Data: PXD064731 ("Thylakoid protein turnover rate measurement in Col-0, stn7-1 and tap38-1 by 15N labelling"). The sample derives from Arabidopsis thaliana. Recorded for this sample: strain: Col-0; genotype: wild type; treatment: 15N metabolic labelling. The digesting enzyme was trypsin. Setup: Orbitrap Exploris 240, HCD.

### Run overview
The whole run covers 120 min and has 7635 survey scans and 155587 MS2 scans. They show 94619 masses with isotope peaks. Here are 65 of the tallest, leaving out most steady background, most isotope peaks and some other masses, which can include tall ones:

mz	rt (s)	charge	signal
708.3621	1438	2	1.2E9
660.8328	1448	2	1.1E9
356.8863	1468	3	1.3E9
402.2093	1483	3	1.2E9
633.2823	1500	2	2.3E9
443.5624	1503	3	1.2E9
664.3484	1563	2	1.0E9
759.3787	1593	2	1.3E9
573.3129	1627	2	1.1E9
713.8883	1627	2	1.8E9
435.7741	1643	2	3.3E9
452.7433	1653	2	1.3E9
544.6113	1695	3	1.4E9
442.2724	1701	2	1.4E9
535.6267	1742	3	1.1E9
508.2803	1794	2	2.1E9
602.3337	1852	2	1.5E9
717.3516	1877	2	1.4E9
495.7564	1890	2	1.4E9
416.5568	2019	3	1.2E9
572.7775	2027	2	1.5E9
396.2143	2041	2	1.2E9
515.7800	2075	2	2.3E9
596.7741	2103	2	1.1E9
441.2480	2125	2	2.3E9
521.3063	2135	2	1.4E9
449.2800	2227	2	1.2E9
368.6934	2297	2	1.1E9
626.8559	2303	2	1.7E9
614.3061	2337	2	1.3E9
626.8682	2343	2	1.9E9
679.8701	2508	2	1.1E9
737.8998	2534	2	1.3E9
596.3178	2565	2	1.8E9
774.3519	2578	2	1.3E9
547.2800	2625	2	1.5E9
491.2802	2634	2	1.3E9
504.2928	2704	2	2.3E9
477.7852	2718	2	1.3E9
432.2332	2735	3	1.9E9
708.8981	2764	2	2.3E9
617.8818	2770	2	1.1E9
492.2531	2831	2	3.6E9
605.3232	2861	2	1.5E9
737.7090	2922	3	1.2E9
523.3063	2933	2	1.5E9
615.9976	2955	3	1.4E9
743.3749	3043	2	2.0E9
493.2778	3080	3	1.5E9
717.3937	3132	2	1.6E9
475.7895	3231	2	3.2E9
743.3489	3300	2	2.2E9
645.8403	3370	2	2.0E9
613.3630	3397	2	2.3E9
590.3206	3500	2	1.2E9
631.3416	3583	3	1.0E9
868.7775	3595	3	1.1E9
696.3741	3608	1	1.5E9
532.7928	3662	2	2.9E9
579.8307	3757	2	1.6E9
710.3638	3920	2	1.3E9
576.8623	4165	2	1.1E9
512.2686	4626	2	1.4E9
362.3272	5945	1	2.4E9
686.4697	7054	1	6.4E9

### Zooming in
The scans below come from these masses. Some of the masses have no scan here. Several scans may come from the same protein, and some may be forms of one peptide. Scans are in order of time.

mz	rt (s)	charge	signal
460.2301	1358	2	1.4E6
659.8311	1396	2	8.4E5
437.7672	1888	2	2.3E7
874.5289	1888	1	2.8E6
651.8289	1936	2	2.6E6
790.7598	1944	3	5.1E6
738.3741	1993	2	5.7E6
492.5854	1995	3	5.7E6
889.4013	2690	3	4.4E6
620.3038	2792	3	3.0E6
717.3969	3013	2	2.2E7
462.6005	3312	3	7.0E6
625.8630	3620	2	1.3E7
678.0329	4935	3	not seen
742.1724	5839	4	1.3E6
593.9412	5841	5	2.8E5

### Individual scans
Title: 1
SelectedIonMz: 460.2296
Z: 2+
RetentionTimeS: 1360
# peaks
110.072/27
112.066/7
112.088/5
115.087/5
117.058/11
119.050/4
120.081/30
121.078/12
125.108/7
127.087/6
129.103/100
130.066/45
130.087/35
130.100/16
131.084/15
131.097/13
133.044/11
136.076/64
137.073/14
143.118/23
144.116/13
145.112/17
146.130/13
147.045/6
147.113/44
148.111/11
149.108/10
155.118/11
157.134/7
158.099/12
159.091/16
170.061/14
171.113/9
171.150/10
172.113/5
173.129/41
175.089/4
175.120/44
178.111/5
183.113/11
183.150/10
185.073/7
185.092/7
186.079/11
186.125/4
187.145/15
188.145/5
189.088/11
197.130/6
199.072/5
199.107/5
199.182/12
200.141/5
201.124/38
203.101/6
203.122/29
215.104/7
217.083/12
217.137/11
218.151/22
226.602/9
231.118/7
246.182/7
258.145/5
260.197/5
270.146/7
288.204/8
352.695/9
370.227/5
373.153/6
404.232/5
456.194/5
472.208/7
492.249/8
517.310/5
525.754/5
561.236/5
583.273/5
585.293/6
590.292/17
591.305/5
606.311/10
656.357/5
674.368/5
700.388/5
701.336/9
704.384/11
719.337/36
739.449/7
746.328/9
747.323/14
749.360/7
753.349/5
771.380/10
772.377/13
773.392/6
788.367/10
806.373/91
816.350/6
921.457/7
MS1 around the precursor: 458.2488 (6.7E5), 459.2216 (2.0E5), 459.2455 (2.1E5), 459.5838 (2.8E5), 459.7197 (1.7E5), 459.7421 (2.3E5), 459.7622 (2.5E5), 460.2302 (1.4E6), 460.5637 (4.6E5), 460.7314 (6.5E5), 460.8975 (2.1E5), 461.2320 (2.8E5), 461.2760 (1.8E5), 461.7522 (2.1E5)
Ions assigned: y1+ +K 147.113 | y2+ +A 218.151 | y3+ +W 404.232 | y5+ +EG 590.292 | y6+ +E 719.337 | y7+ +S 806.373 | b2+ +LS 201.124 | y1-H2O+ 129.103 | y1-NH3+ 130.087 | y2-H2O+ 200.141 | y6-H2O+ 701.336 | y7-H2O+ 788.367 | b2-H2O+ 183.113 | a2+ 173.129 | internal EGW 373.153 | imm W 159.091
Peptide call: LSEEGWAK [near certain]
Source protein: hypothetical protein (AN1_LOCUS8576, A0A5S9X0A3)

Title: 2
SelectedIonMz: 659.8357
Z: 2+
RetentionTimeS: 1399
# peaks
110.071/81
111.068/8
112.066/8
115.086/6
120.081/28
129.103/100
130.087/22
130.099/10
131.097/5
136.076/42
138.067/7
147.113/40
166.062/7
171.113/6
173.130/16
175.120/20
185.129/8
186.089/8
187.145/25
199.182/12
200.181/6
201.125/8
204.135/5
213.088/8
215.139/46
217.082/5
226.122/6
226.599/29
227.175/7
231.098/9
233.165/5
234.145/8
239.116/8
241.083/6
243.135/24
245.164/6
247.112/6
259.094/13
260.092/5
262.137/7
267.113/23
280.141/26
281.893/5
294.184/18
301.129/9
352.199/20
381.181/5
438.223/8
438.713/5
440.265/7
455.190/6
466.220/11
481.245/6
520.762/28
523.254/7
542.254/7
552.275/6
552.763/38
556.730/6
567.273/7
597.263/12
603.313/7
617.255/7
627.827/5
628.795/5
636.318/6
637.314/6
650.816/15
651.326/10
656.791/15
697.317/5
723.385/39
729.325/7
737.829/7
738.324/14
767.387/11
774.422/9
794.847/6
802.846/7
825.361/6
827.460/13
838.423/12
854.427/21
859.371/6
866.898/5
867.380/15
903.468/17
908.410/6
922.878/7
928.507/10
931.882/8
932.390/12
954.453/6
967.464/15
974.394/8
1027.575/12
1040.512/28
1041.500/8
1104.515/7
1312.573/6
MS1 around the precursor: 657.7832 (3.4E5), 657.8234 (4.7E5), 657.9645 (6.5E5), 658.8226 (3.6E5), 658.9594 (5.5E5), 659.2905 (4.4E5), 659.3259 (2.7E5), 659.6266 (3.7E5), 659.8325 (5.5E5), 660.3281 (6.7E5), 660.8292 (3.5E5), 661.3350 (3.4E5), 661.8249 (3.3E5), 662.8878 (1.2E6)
Ions assigned: y1+ +K 147.113 | y2+ +S 234.145 | y3+ +M[Oxidation] 381.181 | y5+ +AA 523.254 | y7+ +LM 767.387 | y8+ +A 838.423 | y9+ +E 967.464 | y10+ +H 1104.515 | y10++ 552.763 | b2+ +TI 215.139 | b3+ +H 352.199 | b4+ +E 481.245 | b5+ +A 552.275 | y1-H2O+ 129.103 | y1-NH3+ 130.087 | y8-CH4SO+ 774.422 | y9-CH4SO+ 903.468 | y10-CH4SO++ 520.762 | a2+ 187.145 | precursor-CH4SO++ 627.827 | precursor-H2O++ 650.816 | precursor-NH3++ 651.326 | imm H 110.071
Peptide call: TIHEALMAAM[Oxidation]SK [near certain]
Source protein: hypothetical protein (AN1_LOCUS8576, A0A5S9X0A3)

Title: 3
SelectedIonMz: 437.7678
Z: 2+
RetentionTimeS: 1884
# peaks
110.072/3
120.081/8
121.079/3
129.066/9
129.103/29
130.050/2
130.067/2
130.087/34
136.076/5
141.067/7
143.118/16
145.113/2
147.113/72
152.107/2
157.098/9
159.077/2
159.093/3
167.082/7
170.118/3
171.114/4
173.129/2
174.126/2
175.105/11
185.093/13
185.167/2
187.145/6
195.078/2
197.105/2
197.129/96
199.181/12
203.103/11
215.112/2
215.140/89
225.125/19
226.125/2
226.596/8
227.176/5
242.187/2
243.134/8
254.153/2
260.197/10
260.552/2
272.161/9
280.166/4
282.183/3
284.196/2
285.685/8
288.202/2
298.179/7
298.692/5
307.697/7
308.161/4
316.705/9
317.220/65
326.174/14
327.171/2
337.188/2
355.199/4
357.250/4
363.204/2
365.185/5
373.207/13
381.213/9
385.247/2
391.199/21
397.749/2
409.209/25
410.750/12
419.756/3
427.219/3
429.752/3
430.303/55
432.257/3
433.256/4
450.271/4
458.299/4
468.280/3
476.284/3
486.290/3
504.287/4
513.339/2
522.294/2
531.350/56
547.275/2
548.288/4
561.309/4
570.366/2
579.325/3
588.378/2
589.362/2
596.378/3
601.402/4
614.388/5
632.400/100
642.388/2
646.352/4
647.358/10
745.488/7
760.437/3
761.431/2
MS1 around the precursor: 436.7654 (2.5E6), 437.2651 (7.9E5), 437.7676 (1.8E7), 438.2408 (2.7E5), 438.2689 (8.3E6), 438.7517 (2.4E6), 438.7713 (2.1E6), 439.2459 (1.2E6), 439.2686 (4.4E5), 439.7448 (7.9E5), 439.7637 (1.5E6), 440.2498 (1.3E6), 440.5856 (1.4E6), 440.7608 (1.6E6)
Ions assigned: y1+ +K 147.113 | y2+ +I 260.197 | y3+ +G 317.220 | y4+ +L 430.303 | y5+ +T 531.350 | y6+ +T 632.400 | y6++ 316.705 | y7+ +L 745.488 | b2+ +EL 243.134 | y1-H2O+ 129.103 | y1-NH3+ 130.087 | y2-H2O+ 242.187 | y5-H2O+ 513.339 | y6-H2O+ 614.388 | y6-H2O++ 307.697 | b2-H2O+ 225.125 | b3-H2O+ 326.174 | b4-H2O+ 427.219 | a2+ 215.140 | internal LG-CO 143.118 | internal LG 171.114 | internal TT-H2O 185.093 | internal TT 203.103 | internal TLG 272.161 | internal LGI 284.196 | internal TTLG 373.207 | internal TLGI 385.247
Peptide call: ELTTLGIK [near certain]
Source protein: hypothetical protein (AN1_LOCUS8576, A0A5S9X0A3)

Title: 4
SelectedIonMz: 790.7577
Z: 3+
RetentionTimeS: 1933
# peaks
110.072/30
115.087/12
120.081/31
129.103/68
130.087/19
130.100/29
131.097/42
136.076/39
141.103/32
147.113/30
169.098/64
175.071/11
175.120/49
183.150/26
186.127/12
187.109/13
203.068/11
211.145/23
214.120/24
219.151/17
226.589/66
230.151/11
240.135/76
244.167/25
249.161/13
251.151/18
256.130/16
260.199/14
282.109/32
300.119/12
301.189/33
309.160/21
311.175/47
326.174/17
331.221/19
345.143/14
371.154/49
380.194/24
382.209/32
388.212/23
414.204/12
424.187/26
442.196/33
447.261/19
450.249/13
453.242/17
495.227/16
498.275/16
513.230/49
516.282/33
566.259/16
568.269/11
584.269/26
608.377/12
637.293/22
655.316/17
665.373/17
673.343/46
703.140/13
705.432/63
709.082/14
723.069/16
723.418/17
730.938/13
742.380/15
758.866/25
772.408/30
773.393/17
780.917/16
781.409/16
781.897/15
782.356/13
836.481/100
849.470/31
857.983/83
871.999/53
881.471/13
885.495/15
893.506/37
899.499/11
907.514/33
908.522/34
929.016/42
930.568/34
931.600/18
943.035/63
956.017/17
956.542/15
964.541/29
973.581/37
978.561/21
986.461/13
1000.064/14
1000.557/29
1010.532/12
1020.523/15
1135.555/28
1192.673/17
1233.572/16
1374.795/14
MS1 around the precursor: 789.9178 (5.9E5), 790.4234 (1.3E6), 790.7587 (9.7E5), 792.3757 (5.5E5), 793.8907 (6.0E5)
Ions assigned: nothing assigned
Peptide call: unknown

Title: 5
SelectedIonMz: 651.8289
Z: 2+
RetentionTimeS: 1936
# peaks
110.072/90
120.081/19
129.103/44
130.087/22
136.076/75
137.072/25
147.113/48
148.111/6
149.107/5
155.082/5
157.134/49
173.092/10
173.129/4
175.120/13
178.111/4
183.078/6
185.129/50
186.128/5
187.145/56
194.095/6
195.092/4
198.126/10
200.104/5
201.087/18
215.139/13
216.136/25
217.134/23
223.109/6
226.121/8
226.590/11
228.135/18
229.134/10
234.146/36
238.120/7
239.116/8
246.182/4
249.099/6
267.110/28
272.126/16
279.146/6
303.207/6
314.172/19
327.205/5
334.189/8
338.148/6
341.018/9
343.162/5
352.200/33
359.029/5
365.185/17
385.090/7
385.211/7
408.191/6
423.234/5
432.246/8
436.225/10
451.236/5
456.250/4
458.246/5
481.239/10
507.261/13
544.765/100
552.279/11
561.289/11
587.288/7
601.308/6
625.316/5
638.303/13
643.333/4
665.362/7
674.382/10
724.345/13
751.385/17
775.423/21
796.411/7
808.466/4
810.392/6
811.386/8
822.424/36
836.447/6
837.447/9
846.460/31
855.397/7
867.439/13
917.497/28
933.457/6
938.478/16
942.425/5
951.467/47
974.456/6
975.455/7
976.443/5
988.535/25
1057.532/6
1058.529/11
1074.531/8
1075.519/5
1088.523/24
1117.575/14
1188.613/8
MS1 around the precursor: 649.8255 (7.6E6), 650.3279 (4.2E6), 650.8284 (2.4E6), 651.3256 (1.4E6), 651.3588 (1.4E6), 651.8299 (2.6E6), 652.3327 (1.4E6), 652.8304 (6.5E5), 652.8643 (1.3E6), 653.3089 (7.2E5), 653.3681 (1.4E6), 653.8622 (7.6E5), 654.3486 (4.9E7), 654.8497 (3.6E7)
Compared with scan 2, the neutral mass is about 16.01 Da lighter. Shared peaks include scan 2's b2+, b3+, b4+, b5+, y1+ and y2+. Moved by the same mass, divided by the ion's charge: scan 2's y7+ to 751.385, y8+ to 822.424, y9+ to 951.467, y10+ to 1088.523, y10++ to 544.765.
Ions assigned: y1+ +K 147.113 | y2+ +S 234.146 | y3+ +M 365.185 | y4+ +A 436.225 | y5+ +A 507.261 | y6+ +M 638.303 | y7+ +L 751.385 | y8+ +A 822.424 | y9+ +E 951.467 | y10+ +H 1088.523 | y10++ 544.765 | y11++ +I 601.308 | b2+ +TI 215.139 | b3+ +H 352.200 | b4+ +E 481.239 | b5+ +A 552.279 | b6+ +L 665.362 | b7+ +M 796.411 | b8+ +A 867.439 | b9+ +A 938.478 | y1-H2O+ 129.103 | y1-NH3+ 130.087 | y2-H2O+ 216.136 | y9-H2O+ 933.457 | b3-H2O+ 334.189 | a2+ 187.145 | internal AL-CO 157.134 | internal EA-CO 173.092 | internal EA-H2O 183.078 | internal AL 185.129 | internal EA 201.087 | internal HE-CO 239.116 | internal HE-H2O 249.099 | internal HE 267.110 | internal EAL 314.172 | internal HEA 338.148 | imm H 110.072
Peptide call: TIHEALMAAMSK [near certain]
Source protein: hypothetical protein (AN1_LOCUS8576, A0A5S9X0A3)

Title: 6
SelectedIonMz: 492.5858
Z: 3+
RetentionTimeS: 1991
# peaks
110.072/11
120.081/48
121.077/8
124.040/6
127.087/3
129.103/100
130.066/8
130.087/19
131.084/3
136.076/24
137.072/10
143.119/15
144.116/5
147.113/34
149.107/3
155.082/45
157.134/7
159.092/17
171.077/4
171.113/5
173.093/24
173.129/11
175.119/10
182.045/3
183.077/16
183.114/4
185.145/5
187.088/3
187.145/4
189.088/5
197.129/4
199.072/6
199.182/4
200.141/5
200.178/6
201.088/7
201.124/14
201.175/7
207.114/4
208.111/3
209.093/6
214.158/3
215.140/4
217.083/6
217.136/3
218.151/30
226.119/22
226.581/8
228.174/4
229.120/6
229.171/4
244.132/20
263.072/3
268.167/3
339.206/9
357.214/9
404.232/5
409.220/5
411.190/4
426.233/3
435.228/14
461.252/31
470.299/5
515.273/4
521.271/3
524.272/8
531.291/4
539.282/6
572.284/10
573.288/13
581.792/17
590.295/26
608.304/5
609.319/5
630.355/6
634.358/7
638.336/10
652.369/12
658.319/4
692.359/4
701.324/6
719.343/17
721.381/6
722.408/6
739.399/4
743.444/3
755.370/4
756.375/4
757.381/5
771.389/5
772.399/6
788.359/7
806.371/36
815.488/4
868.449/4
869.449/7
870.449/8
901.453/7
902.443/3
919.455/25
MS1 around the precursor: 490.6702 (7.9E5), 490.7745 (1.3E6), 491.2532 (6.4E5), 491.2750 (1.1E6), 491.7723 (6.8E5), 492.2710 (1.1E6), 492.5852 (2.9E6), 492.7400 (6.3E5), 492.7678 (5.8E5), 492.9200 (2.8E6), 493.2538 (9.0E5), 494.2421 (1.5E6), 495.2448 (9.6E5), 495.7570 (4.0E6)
Against scan 1, the neutral mass is about 556.29 Da heavier. The peaks in common include scan 1's y1+, y2+, y3+, y5+, y6+ and y7+.
Ions assigned: y1+ +K 147.113 | y2+ +A 218.151 | y3+ +W 404.232 | y4+ +G 461.252 | y5+ +E 590.295 | y6+ +E 719.343 | y7+ +S 806.371 | y8+ +L 919.455 | y10++ +DK 581.792 | y11++ +L 638.336 | b2+ +EA 201.088 | y1-H2O+ 129.103 | y1-NH3+ 130.087 | y2-H2O+ 200.141 | y2-NH3+ 201.124 | y5-H2O+ 572.284 | y6-H2O+ 701.324 | y7-H2O+ 788.359 | y8-H2O+ 901.453 | y9-H2O++ 515.273 | b2-H2O+ 183.077 | b4-H2O+ 411.190 | b5-H2O+ 539.282 | b6-H2O+ 652.369 | b7-H2O+ 739.399 | b8-H2O+ 868.449 | a2+ 173.093 | internal LDK 357.214 | internal LDKL 470.299 | imm W 159.092
Peptide call: EALDKLSEEGWAK [near certain]
Source protein: hypothetical protein (AN1_LOCUS8576, A0A5S9X0A3)

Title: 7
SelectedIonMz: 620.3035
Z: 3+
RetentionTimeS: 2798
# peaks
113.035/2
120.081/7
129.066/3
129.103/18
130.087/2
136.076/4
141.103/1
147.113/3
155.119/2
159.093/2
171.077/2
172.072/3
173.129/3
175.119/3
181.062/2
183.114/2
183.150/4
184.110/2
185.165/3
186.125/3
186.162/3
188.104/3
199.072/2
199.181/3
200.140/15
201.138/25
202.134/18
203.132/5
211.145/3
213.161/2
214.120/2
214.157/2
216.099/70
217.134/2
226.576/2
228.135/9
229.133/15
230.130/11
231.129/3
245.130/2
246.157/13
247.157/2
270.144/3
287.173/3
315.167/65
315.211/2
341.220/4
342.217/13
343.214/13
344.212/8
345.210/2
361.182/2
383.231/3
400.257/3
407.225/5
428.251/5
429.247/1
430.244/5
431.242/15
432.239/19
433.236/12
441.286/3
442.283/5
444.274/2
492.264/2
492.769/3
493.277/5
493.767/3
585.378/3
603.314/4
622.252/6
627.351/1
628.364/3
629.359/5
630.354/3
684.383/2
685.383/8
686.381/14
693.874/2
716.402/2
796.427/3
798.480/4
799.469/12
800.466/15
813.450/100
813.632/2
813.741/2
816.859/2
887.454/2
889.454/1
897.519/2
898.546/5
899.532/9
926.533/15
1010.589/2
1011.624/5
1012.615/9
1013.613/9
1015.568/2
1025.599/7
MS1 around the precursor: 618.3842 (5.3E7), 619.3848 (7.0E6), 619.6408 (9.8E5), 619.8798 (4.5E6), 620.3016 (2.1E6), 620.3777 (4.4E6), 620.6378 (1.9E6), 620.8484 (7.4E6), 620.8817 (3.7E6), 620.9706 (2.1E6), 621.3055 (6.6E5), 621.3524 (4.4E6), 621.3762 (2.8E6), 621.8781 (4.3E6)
Ions assigned: nothing assigned
Peptide call: not identified
Several fragments fit a peptide of similar m/z: TNVIPIIEDAR/2 at m/z 620.85, with y1+ 175.119 | b2+ 216.099 | y2+ 246.157 | b3+ 315.167 | y3+ 361.182 | b4+ 428.251 | y5+ 603.314 | y7+ 813.450 | y8+ 926.533 | y9+ 1025.599

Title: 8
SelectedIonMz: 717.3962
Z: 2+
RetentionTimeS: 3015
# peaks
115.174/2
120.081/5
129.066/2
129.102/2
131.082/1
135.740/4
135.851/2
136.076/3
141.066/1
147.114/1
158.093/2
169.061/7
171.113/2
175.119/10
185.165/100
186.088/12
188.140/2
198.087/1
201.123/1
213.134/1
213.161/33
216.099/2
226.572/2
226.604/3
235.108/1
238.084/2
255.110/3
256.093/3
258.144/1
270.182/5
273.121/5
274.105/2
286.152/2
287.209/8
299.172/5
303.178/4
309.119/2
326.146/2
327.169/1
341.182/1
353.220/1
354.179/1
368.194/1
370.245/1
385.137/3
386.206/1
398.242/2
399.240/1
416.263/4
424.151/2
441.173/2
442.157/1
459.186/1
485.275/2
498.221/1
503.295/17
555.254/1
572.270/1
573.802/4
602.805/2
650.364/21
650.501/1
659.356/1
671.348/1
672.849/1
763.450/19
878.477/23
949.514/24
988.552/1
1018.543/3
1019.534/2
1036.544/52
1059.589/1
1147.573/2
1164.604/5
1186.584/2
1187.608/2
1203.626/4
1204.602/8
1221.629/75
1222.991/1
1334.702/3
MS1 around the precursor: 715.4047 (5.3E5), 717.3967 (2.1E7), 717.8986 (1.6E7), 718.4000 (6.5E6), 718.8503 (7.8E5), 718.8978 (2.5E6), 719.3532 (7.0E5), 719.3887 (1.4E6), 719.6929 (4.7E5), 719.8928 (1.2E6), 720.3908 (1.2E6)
Ions assigned: y1+ +R 175.119 | y2+ +Q 303.178 | y3+ +L 416.263 | y4+ +S 503.295 | y5+ +F 650.364 | y6+ +L 763.450 | y7+ +D 878.477 | y8+ +A 949.514 | y9+ +S 1036.544 | y10+ +Q 1164.604 | y11+ +G 1221.629 | y12+ +I 1334.702 | b2+ +VI 213.161 | b3+ +G 270.182 | b4+ +Q 398.242 | b5+ +S 485.275 | y1-NH3+ 158.093 | y2-NH3+ 286.152 | y3-NH3+ 399.240 | y9-H2O+ 1018.543 | y10-NH3+ 1147.573 | y10-H2O++ 573.802 | y11-H2O+ 1203.626 | y11-NH3+ 1204.602 | y11-NH3++ 602.805 | a2+ 185.165 | a4+ 370.245 | internal IG 171.113 | internal GQ 186.088 | internal QS-H2O 198.087 | internal SL 201.123 | internal QS 216.099 | internal FS 235.108 | internal GQS-H2O 255.110 | internal SAD-H2O 256.093 | internal GQS 273.121 | internal SAD 274.105 | internal IGQ 299.172 | internal IGQS 386.206 | imm F 120.081
Peptide call: VIGQSADLFSLQR [near certain]
Source protein: hypothetical protein (AN1_LOCUS8576, A0A5S9X0A3)

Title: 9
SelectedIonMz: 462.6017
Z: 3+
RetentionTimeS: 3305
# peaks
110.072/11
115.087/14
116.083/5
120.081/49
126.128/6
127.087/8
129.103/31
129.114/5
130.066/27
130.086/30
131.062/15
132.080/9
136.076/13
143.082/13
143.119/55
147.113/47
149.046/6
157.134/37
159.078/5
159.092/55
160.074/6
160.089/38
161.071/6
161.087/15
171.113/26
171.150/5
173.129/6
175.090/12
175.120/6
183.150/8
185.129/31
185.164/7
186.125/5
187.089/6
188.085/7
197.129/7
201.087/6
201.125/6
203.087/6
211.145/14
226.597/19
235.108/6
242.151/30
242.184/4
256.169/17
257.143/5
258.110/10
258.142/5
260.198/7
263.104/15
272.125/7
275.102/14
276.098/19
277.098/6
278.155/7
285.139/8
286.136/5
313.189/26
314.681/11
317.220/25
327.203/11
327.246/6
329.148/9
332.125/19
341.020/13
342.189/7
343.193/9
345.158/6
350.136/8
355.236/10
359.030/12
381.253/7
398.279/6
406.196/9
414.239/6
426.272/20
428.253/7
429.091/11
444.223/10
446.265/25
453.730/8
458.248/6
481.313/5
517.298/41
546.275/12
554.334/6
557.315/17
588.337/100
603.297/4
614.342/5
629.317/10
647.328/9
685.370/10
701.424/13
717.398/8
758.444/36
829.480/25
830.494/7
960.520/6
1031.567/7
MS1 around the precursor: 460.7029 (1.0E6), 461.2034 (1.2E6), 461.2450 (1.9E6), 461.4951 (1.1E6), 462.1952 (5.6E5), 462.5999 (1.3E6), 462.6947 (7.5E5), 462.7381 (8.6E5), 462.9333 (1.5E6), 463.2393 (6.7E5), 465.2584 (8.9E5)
Ions assigned: y1+ +K 147.113 | y2+ +L 260.198 | y3+ +G 317.220 | y4+ +E 446.265 | y5+ +A 517.298 | y6+ +A 588.337 | y7+ +L 701.424 | y8+ +G 758.444 | y9+ +A 829.480 | y10+ +M 960.520 | y11+ +A 1031.567 | b2+ +LA 185.129 | b3+ +A 256.169 | b4+ +V 355.236 | b5+ +A 426.272 | b6+ +M 557.315 | b8+ +AG 685.370 | y1-H2O+ 129.103 | y1-NH3+ 130.086 | y4-H2O+ 428.253 | a2+ 157.134 | a5+ 398.279 | internal AAV 242.151 | internal AEG 258.110 | internal AAE 272.125 | internal AAVA 313.189 | internal AAEG 329.148
Peptide call: LAAVAMAGLAAEGLK [near certain]
Source protein: hypothetical protein (AN1_LOCUS8576, A0A5S9X0A3)

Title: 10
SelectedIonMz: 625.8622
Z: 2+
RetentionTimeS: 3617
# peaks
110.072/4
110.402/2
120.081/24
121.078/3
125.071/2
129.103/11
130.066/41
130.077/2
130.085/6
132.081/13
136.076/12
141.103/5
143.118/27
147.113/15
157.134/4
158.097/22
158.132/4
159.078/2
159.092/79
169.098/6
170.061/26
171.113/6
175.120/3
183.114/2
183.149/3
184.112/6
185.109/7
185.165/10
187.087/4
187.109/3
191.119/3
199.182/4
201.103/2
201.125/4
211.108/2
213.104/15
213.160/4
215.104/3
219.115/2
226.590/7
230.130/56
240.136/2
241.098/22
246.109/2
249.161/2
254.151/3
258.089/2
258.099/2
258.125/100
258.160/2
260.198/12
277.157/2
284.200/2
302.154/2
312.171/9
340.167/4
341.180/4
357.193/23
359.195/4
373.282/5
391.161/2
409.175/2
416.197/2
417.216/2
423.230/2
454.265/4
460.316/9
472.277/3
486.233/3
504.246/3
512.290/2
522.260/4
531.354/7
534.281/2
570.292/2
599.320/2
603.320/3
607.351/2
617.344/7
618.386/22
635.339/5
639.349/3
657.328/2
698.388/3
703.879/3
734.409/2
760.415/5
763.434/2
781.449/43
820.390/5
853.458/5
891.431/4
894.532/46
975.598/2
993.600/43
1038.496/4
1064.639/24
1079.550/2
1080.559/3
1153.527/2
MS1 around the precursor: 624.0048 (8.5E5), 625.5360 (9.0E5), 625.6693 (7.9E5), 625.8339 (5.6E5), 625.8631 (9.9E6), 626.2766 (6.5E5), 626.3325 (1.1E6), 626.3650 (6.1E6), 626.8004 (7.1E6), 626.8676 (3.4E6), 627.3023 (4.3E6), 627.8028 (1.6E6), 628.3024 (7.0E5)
Ions assigned: y1+ +K 147.113 | y2+ +L 260.198 | y3+ +L 373.282 | y4+ +S 460.316 | y5+ +A 531.354 | y6+ +S 618.386 | y7+ +Y 781.449 | y8+ +L 894.532 | y9+ +V 993.600 | y10+ +A 1064.639 | b2+ +WA 258.125 | b3+ +V 357.193 | y1-H2O+ 129.103 | y1-NH3+ 130.085 | y7-H2O+ 763.434 | y9-H2O+ 975.598 | a2+ 230.130 | precursor-NH3++ 617.344 | internal AV-CO 143.118 | internal SA 159.078 | internal AV 171.113 | internal SL-H2O 183.114 | internal VL-CO 185.165 | internal SL 201.125 | internal VL 213.160 | internal SAS 246.109 | internal LY-CO 249.161 | internal LY 277.157 | internal AVL 284.200 | internal SASL 359.195 | internal YSAS 409.175 | imm Y 136.076 | imm W 159.092
Peptide call: WAVLYSASLLK [near certain]
Source protein: hypothetical protein (AN1_LOCUS8576, A0A5S9X0A3)
Probable second peptide in the scan: VDFAYSFFEK/2 at m/z 626.80, with b2+ 215.104 | y4+ 570.292 | y5+ 657.328 | y6+ 820.390 | y7+ 891.431 | y8+ 1038.496 | y9+ 1153.527

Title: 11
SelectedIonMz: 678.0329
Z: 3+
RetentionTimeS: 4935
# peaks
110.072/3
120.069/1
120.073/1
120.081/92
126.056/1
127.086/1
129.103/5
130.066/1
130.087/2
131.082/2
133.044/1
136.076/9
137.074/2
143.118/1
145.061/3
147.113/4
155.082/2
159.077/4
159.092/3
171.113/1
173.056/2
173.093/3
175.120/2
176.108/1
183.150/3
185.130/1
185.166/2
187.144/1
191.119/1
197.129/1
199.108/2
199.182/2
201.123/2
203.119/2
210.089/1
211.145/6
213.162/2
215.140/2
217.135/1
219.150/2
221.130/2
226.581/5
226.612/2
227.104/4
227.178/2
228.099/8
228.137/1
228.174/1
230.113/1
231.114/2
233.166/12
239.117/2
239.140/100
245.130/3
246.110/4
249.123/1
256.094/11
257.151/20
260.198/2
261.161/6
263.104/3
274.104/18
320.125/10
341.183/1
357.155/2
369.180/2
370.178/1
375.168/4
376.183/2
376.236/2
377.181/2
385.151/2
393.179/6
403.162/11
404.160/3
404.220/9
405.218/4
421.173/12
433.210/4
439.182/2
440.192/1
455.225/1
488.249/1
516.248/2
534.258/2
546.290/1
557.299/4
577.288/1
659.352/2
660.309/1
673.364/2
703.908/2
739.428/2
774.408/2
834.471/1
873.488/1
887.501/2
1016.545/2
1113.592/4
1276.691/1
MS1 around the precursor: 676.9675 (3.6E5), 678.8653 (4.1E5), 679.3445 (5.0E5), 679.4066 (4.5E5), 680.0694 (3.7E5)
Ions assigned: y1+ +K 147.113 | y2+ +L 260.198 | y5+ +YSY 673.364 | y6+ +T 774.408 | y7+ +L 887.501 | y9+ +PE 1113.592 | y9++ 557.299 | b2+ +FL 261.161 | b11+ 1016.545 | y1-H2O+ 129.103 | y1-NH3+ 130.087 | a2+ 233.166 | internal LGG 228.137 | imm F 120.081 | imm Y 136.076
Peptide call: FLGGAFVGAVPELTYSYLK [very likely]
Source protein: Initiation factor 4F subunit (DUF1350) (T18D12_110, Q9M236)

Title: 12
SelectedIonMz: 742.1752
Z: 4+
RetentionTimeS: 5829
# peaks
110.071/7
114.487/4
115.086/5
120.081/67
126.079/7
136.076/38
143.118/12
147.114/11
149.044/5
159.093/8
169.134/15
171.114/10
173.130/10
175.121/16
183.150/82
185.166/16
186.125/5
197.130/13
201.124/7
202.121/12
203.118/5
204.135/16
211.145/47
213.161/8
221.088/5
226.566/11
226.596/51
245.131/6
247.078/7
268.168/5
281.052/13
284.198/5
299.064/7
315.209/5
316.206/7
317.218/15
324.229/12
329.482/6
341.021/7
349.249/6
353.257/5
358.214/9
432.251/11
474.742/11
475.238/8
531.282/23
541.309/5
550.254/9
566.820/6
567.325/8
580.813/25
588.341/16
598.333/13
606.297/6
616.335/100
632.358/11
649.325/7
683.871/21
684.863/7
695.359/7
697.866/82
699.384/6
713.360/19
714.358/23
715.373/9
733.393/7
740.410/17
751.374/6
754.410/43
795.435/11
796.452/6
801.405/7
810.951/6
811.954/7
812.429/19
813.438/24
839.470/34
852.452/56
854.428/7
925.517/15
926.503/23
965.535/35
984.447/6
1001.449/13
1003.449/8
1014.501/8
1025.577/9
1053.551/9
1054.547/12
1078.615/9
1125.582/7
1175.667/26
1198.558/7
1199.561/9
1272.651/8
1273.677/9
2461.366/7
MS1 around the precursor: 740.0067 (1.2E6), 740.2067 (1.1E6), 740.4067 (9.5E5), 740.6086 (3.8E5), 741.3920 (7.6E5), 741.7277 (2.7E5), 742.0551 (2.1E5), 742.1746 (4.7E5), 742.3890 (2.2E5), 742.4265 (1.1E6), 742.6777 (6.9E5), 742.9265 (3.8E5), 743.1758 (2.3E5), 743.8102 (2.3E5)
Ions assigned: y1+ +K 147.114 | y2+ +G 204.135 | y3+ +I 317.218 | y4+ +D 432.251 | y6+ +SL 632.358 | y7+ +Y 795.435 | y8+ +G 852.452 | y9+ +L 965.535 | y10+ +I 1078.615 | y11+ +P 1175.667 | y11++ 588.341 | b8+ 801.405 | b9++ +F 474.742 | b10++ +L 531.282 | b11++ +V 580.813 | b12++ +A 616.335 | b13++ +Y 697.866 | b14++ +L 754.410 | b15++ +I 810.951 | b16++ +G 839.470 | y2-H2O+ 186.125 | internal VA-CO 143.118 | internal VA 171.114 | internal SL-CO 173.130 | internal LP-CO 183.150 | internal LV-CO 185.166 | internal SL 201.124 | internal LP 211.145 | internal LV 213.161 | internal GLP 268.168 | internal LVA 284.198 | internal LPI 324.229 | imm H 110.071 | imm F 120.081 | imm Y 136.076
Peptide call: IAAHEAAHFLVAYLIGLPILGYSLDIGK [near certain]
Source protein: hypothetical protein (AN1_LOCUS8576, A0A5S9X0A3)

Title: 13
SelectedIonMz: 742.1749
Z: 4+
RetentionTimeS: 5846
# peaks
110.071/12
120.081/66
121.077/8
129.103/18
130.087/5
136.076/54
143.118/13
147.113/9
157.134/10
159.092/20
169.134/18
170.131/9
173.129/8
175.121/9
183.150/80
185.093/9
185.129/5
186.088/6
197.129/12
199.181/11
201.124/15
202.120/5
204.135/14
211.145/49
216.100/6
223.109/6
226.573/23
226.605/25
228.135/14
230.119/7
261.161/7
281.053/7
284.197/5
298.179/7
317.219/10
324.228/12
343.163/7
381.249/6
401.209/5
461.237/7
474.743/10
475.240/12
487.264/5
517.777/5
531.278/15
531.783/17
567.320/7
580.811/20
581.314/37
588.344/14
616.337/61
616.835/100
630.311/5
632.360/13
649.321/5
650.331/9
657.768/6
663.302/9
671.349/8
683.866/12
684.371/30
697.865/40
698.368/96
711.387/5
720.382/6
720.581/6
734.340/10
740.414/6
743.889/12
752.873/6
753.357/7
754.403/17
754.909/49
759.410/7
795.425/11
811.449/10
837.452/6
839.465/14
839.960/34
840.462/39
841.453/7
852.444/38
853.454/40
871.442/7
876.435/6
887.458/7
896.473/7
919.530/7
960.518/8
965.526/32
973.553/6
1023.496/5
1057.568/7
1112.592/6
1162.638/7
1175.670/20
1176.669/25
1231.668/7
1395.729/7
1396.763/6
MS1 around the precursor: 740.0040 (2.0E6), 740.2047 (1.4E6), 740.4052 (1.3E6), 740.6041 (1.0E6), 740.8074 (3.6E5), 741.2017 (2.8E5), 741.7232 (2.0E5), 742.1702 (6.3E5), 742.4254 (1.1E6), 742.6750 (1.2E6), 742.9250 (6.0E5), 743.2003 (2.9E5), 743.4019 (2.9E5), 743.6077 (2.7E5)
The same precursor as scan 12 and at about the same time. Shared peaks include scan 12's y2+, y3+, y6+, y7+, y8+, y9+, y11+ and y11++.
Ions assigned: y1+ +K 147.113 | y2+ +G 204.135 | y3+ +I 317.219 | y6+ +SLD 632.360 | y7+ +Y 795.425 | y8+ +G 852.444 | y9+ +L 965.526 | y11+ +PI 1175.670 | y11++ 588.344 | b2+ +IA 185.129 | b8++ 401.209 | b9++ +F 474.743 | b10++ +L 531.278 | b11++ +V 580.811 | b12+ +A 1231.668 | b12++ 616.337 | b13++ +Y 697.865 | b14++ +L 754.403 | b16++ +IG 839.465 | y1-H2O+ 129.103 | y1-NH3+ 130.087 | a2+ 157.134 | internal LVA 284.197 | internal LPI 324.228 | internal IGLP 381.249 | imm H 110.071 | imm F 120.081 | imm Y 136.076 | b9++ iso1 475.240 | b10++ iso1 531.783 | y8+ iso1 853.454 | y11+ iso1 1176.669
Peptide call: IAAHEAAHFLVAYLIGLPILGYSLDIGK [near certain]
Source protein: hypothetical protein (AN1_LOCUS8576, A0A5S9X0A3)

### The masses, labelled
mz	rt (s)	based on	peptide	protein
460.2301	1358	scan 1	LSEEGWAK	hypothetical protein (A0A5S9X0A3)
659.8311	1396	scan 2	TIHEALMAAM[Oxidation]SK	hypothetical protein (A0A5S9X0A3)
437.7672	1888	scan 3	ELTTLGIK	hypothetical protein (A0A5S9X0A3)
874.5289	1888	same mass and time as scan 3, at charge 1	ELTTLGIK	hypothetical protein (A0A5S9X0A3)
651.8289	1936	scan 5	TIHEALMAAMSK	hypothetical protein (A0A5S9X0A3)
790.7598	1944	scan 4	no label	-
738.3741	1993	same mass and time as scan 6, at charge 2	EALDKLSEEGWAK	hypothetical protein (A0A5S9X0A3)
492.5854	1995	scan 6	EALDKLSEEGWAK	hypothetical protein (A0A5S9X0A3)
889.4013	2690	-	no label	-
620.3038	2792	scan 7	no label	-
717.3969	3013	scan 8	VIGQSADLFSLQR	hypothetical protein (A0A5S9X0A3)
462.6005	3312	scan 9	LAAVAMAGLAAEGLK	hypothetical protein (A0A5S9X0A3)
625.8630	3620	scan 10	WAVLYSASLLK	hypothetical protein (A0A5S9X0A3)
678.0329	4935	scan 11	FLGGAFVGAVPELTYSYLK	Initiation factor 4F subunit (DUF1350) (Q9M236)
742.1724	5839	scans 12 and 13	IAAHEAAHFLVAYLIGLPILGYSLDIGK	hypothetical protein (A0A5S9X0A3)
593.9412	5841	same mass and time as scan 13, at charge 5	IAAHEAAHFLVAYLIGLPILGYSLDIGK	hypothetical protein (A0A5S9X0A3)

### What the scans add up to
- Scans 1, 2, 3, 5, 6, 8, 9, 10, 12 and 13: 8 peptides of hypothetical protein (AN1_LOCUS8576, A0A5S9X0A3). These scans cover residues 71-83, 100-107, 189-216, 243-257, 261-273, 293-303 and 307-318 of its 333 residues.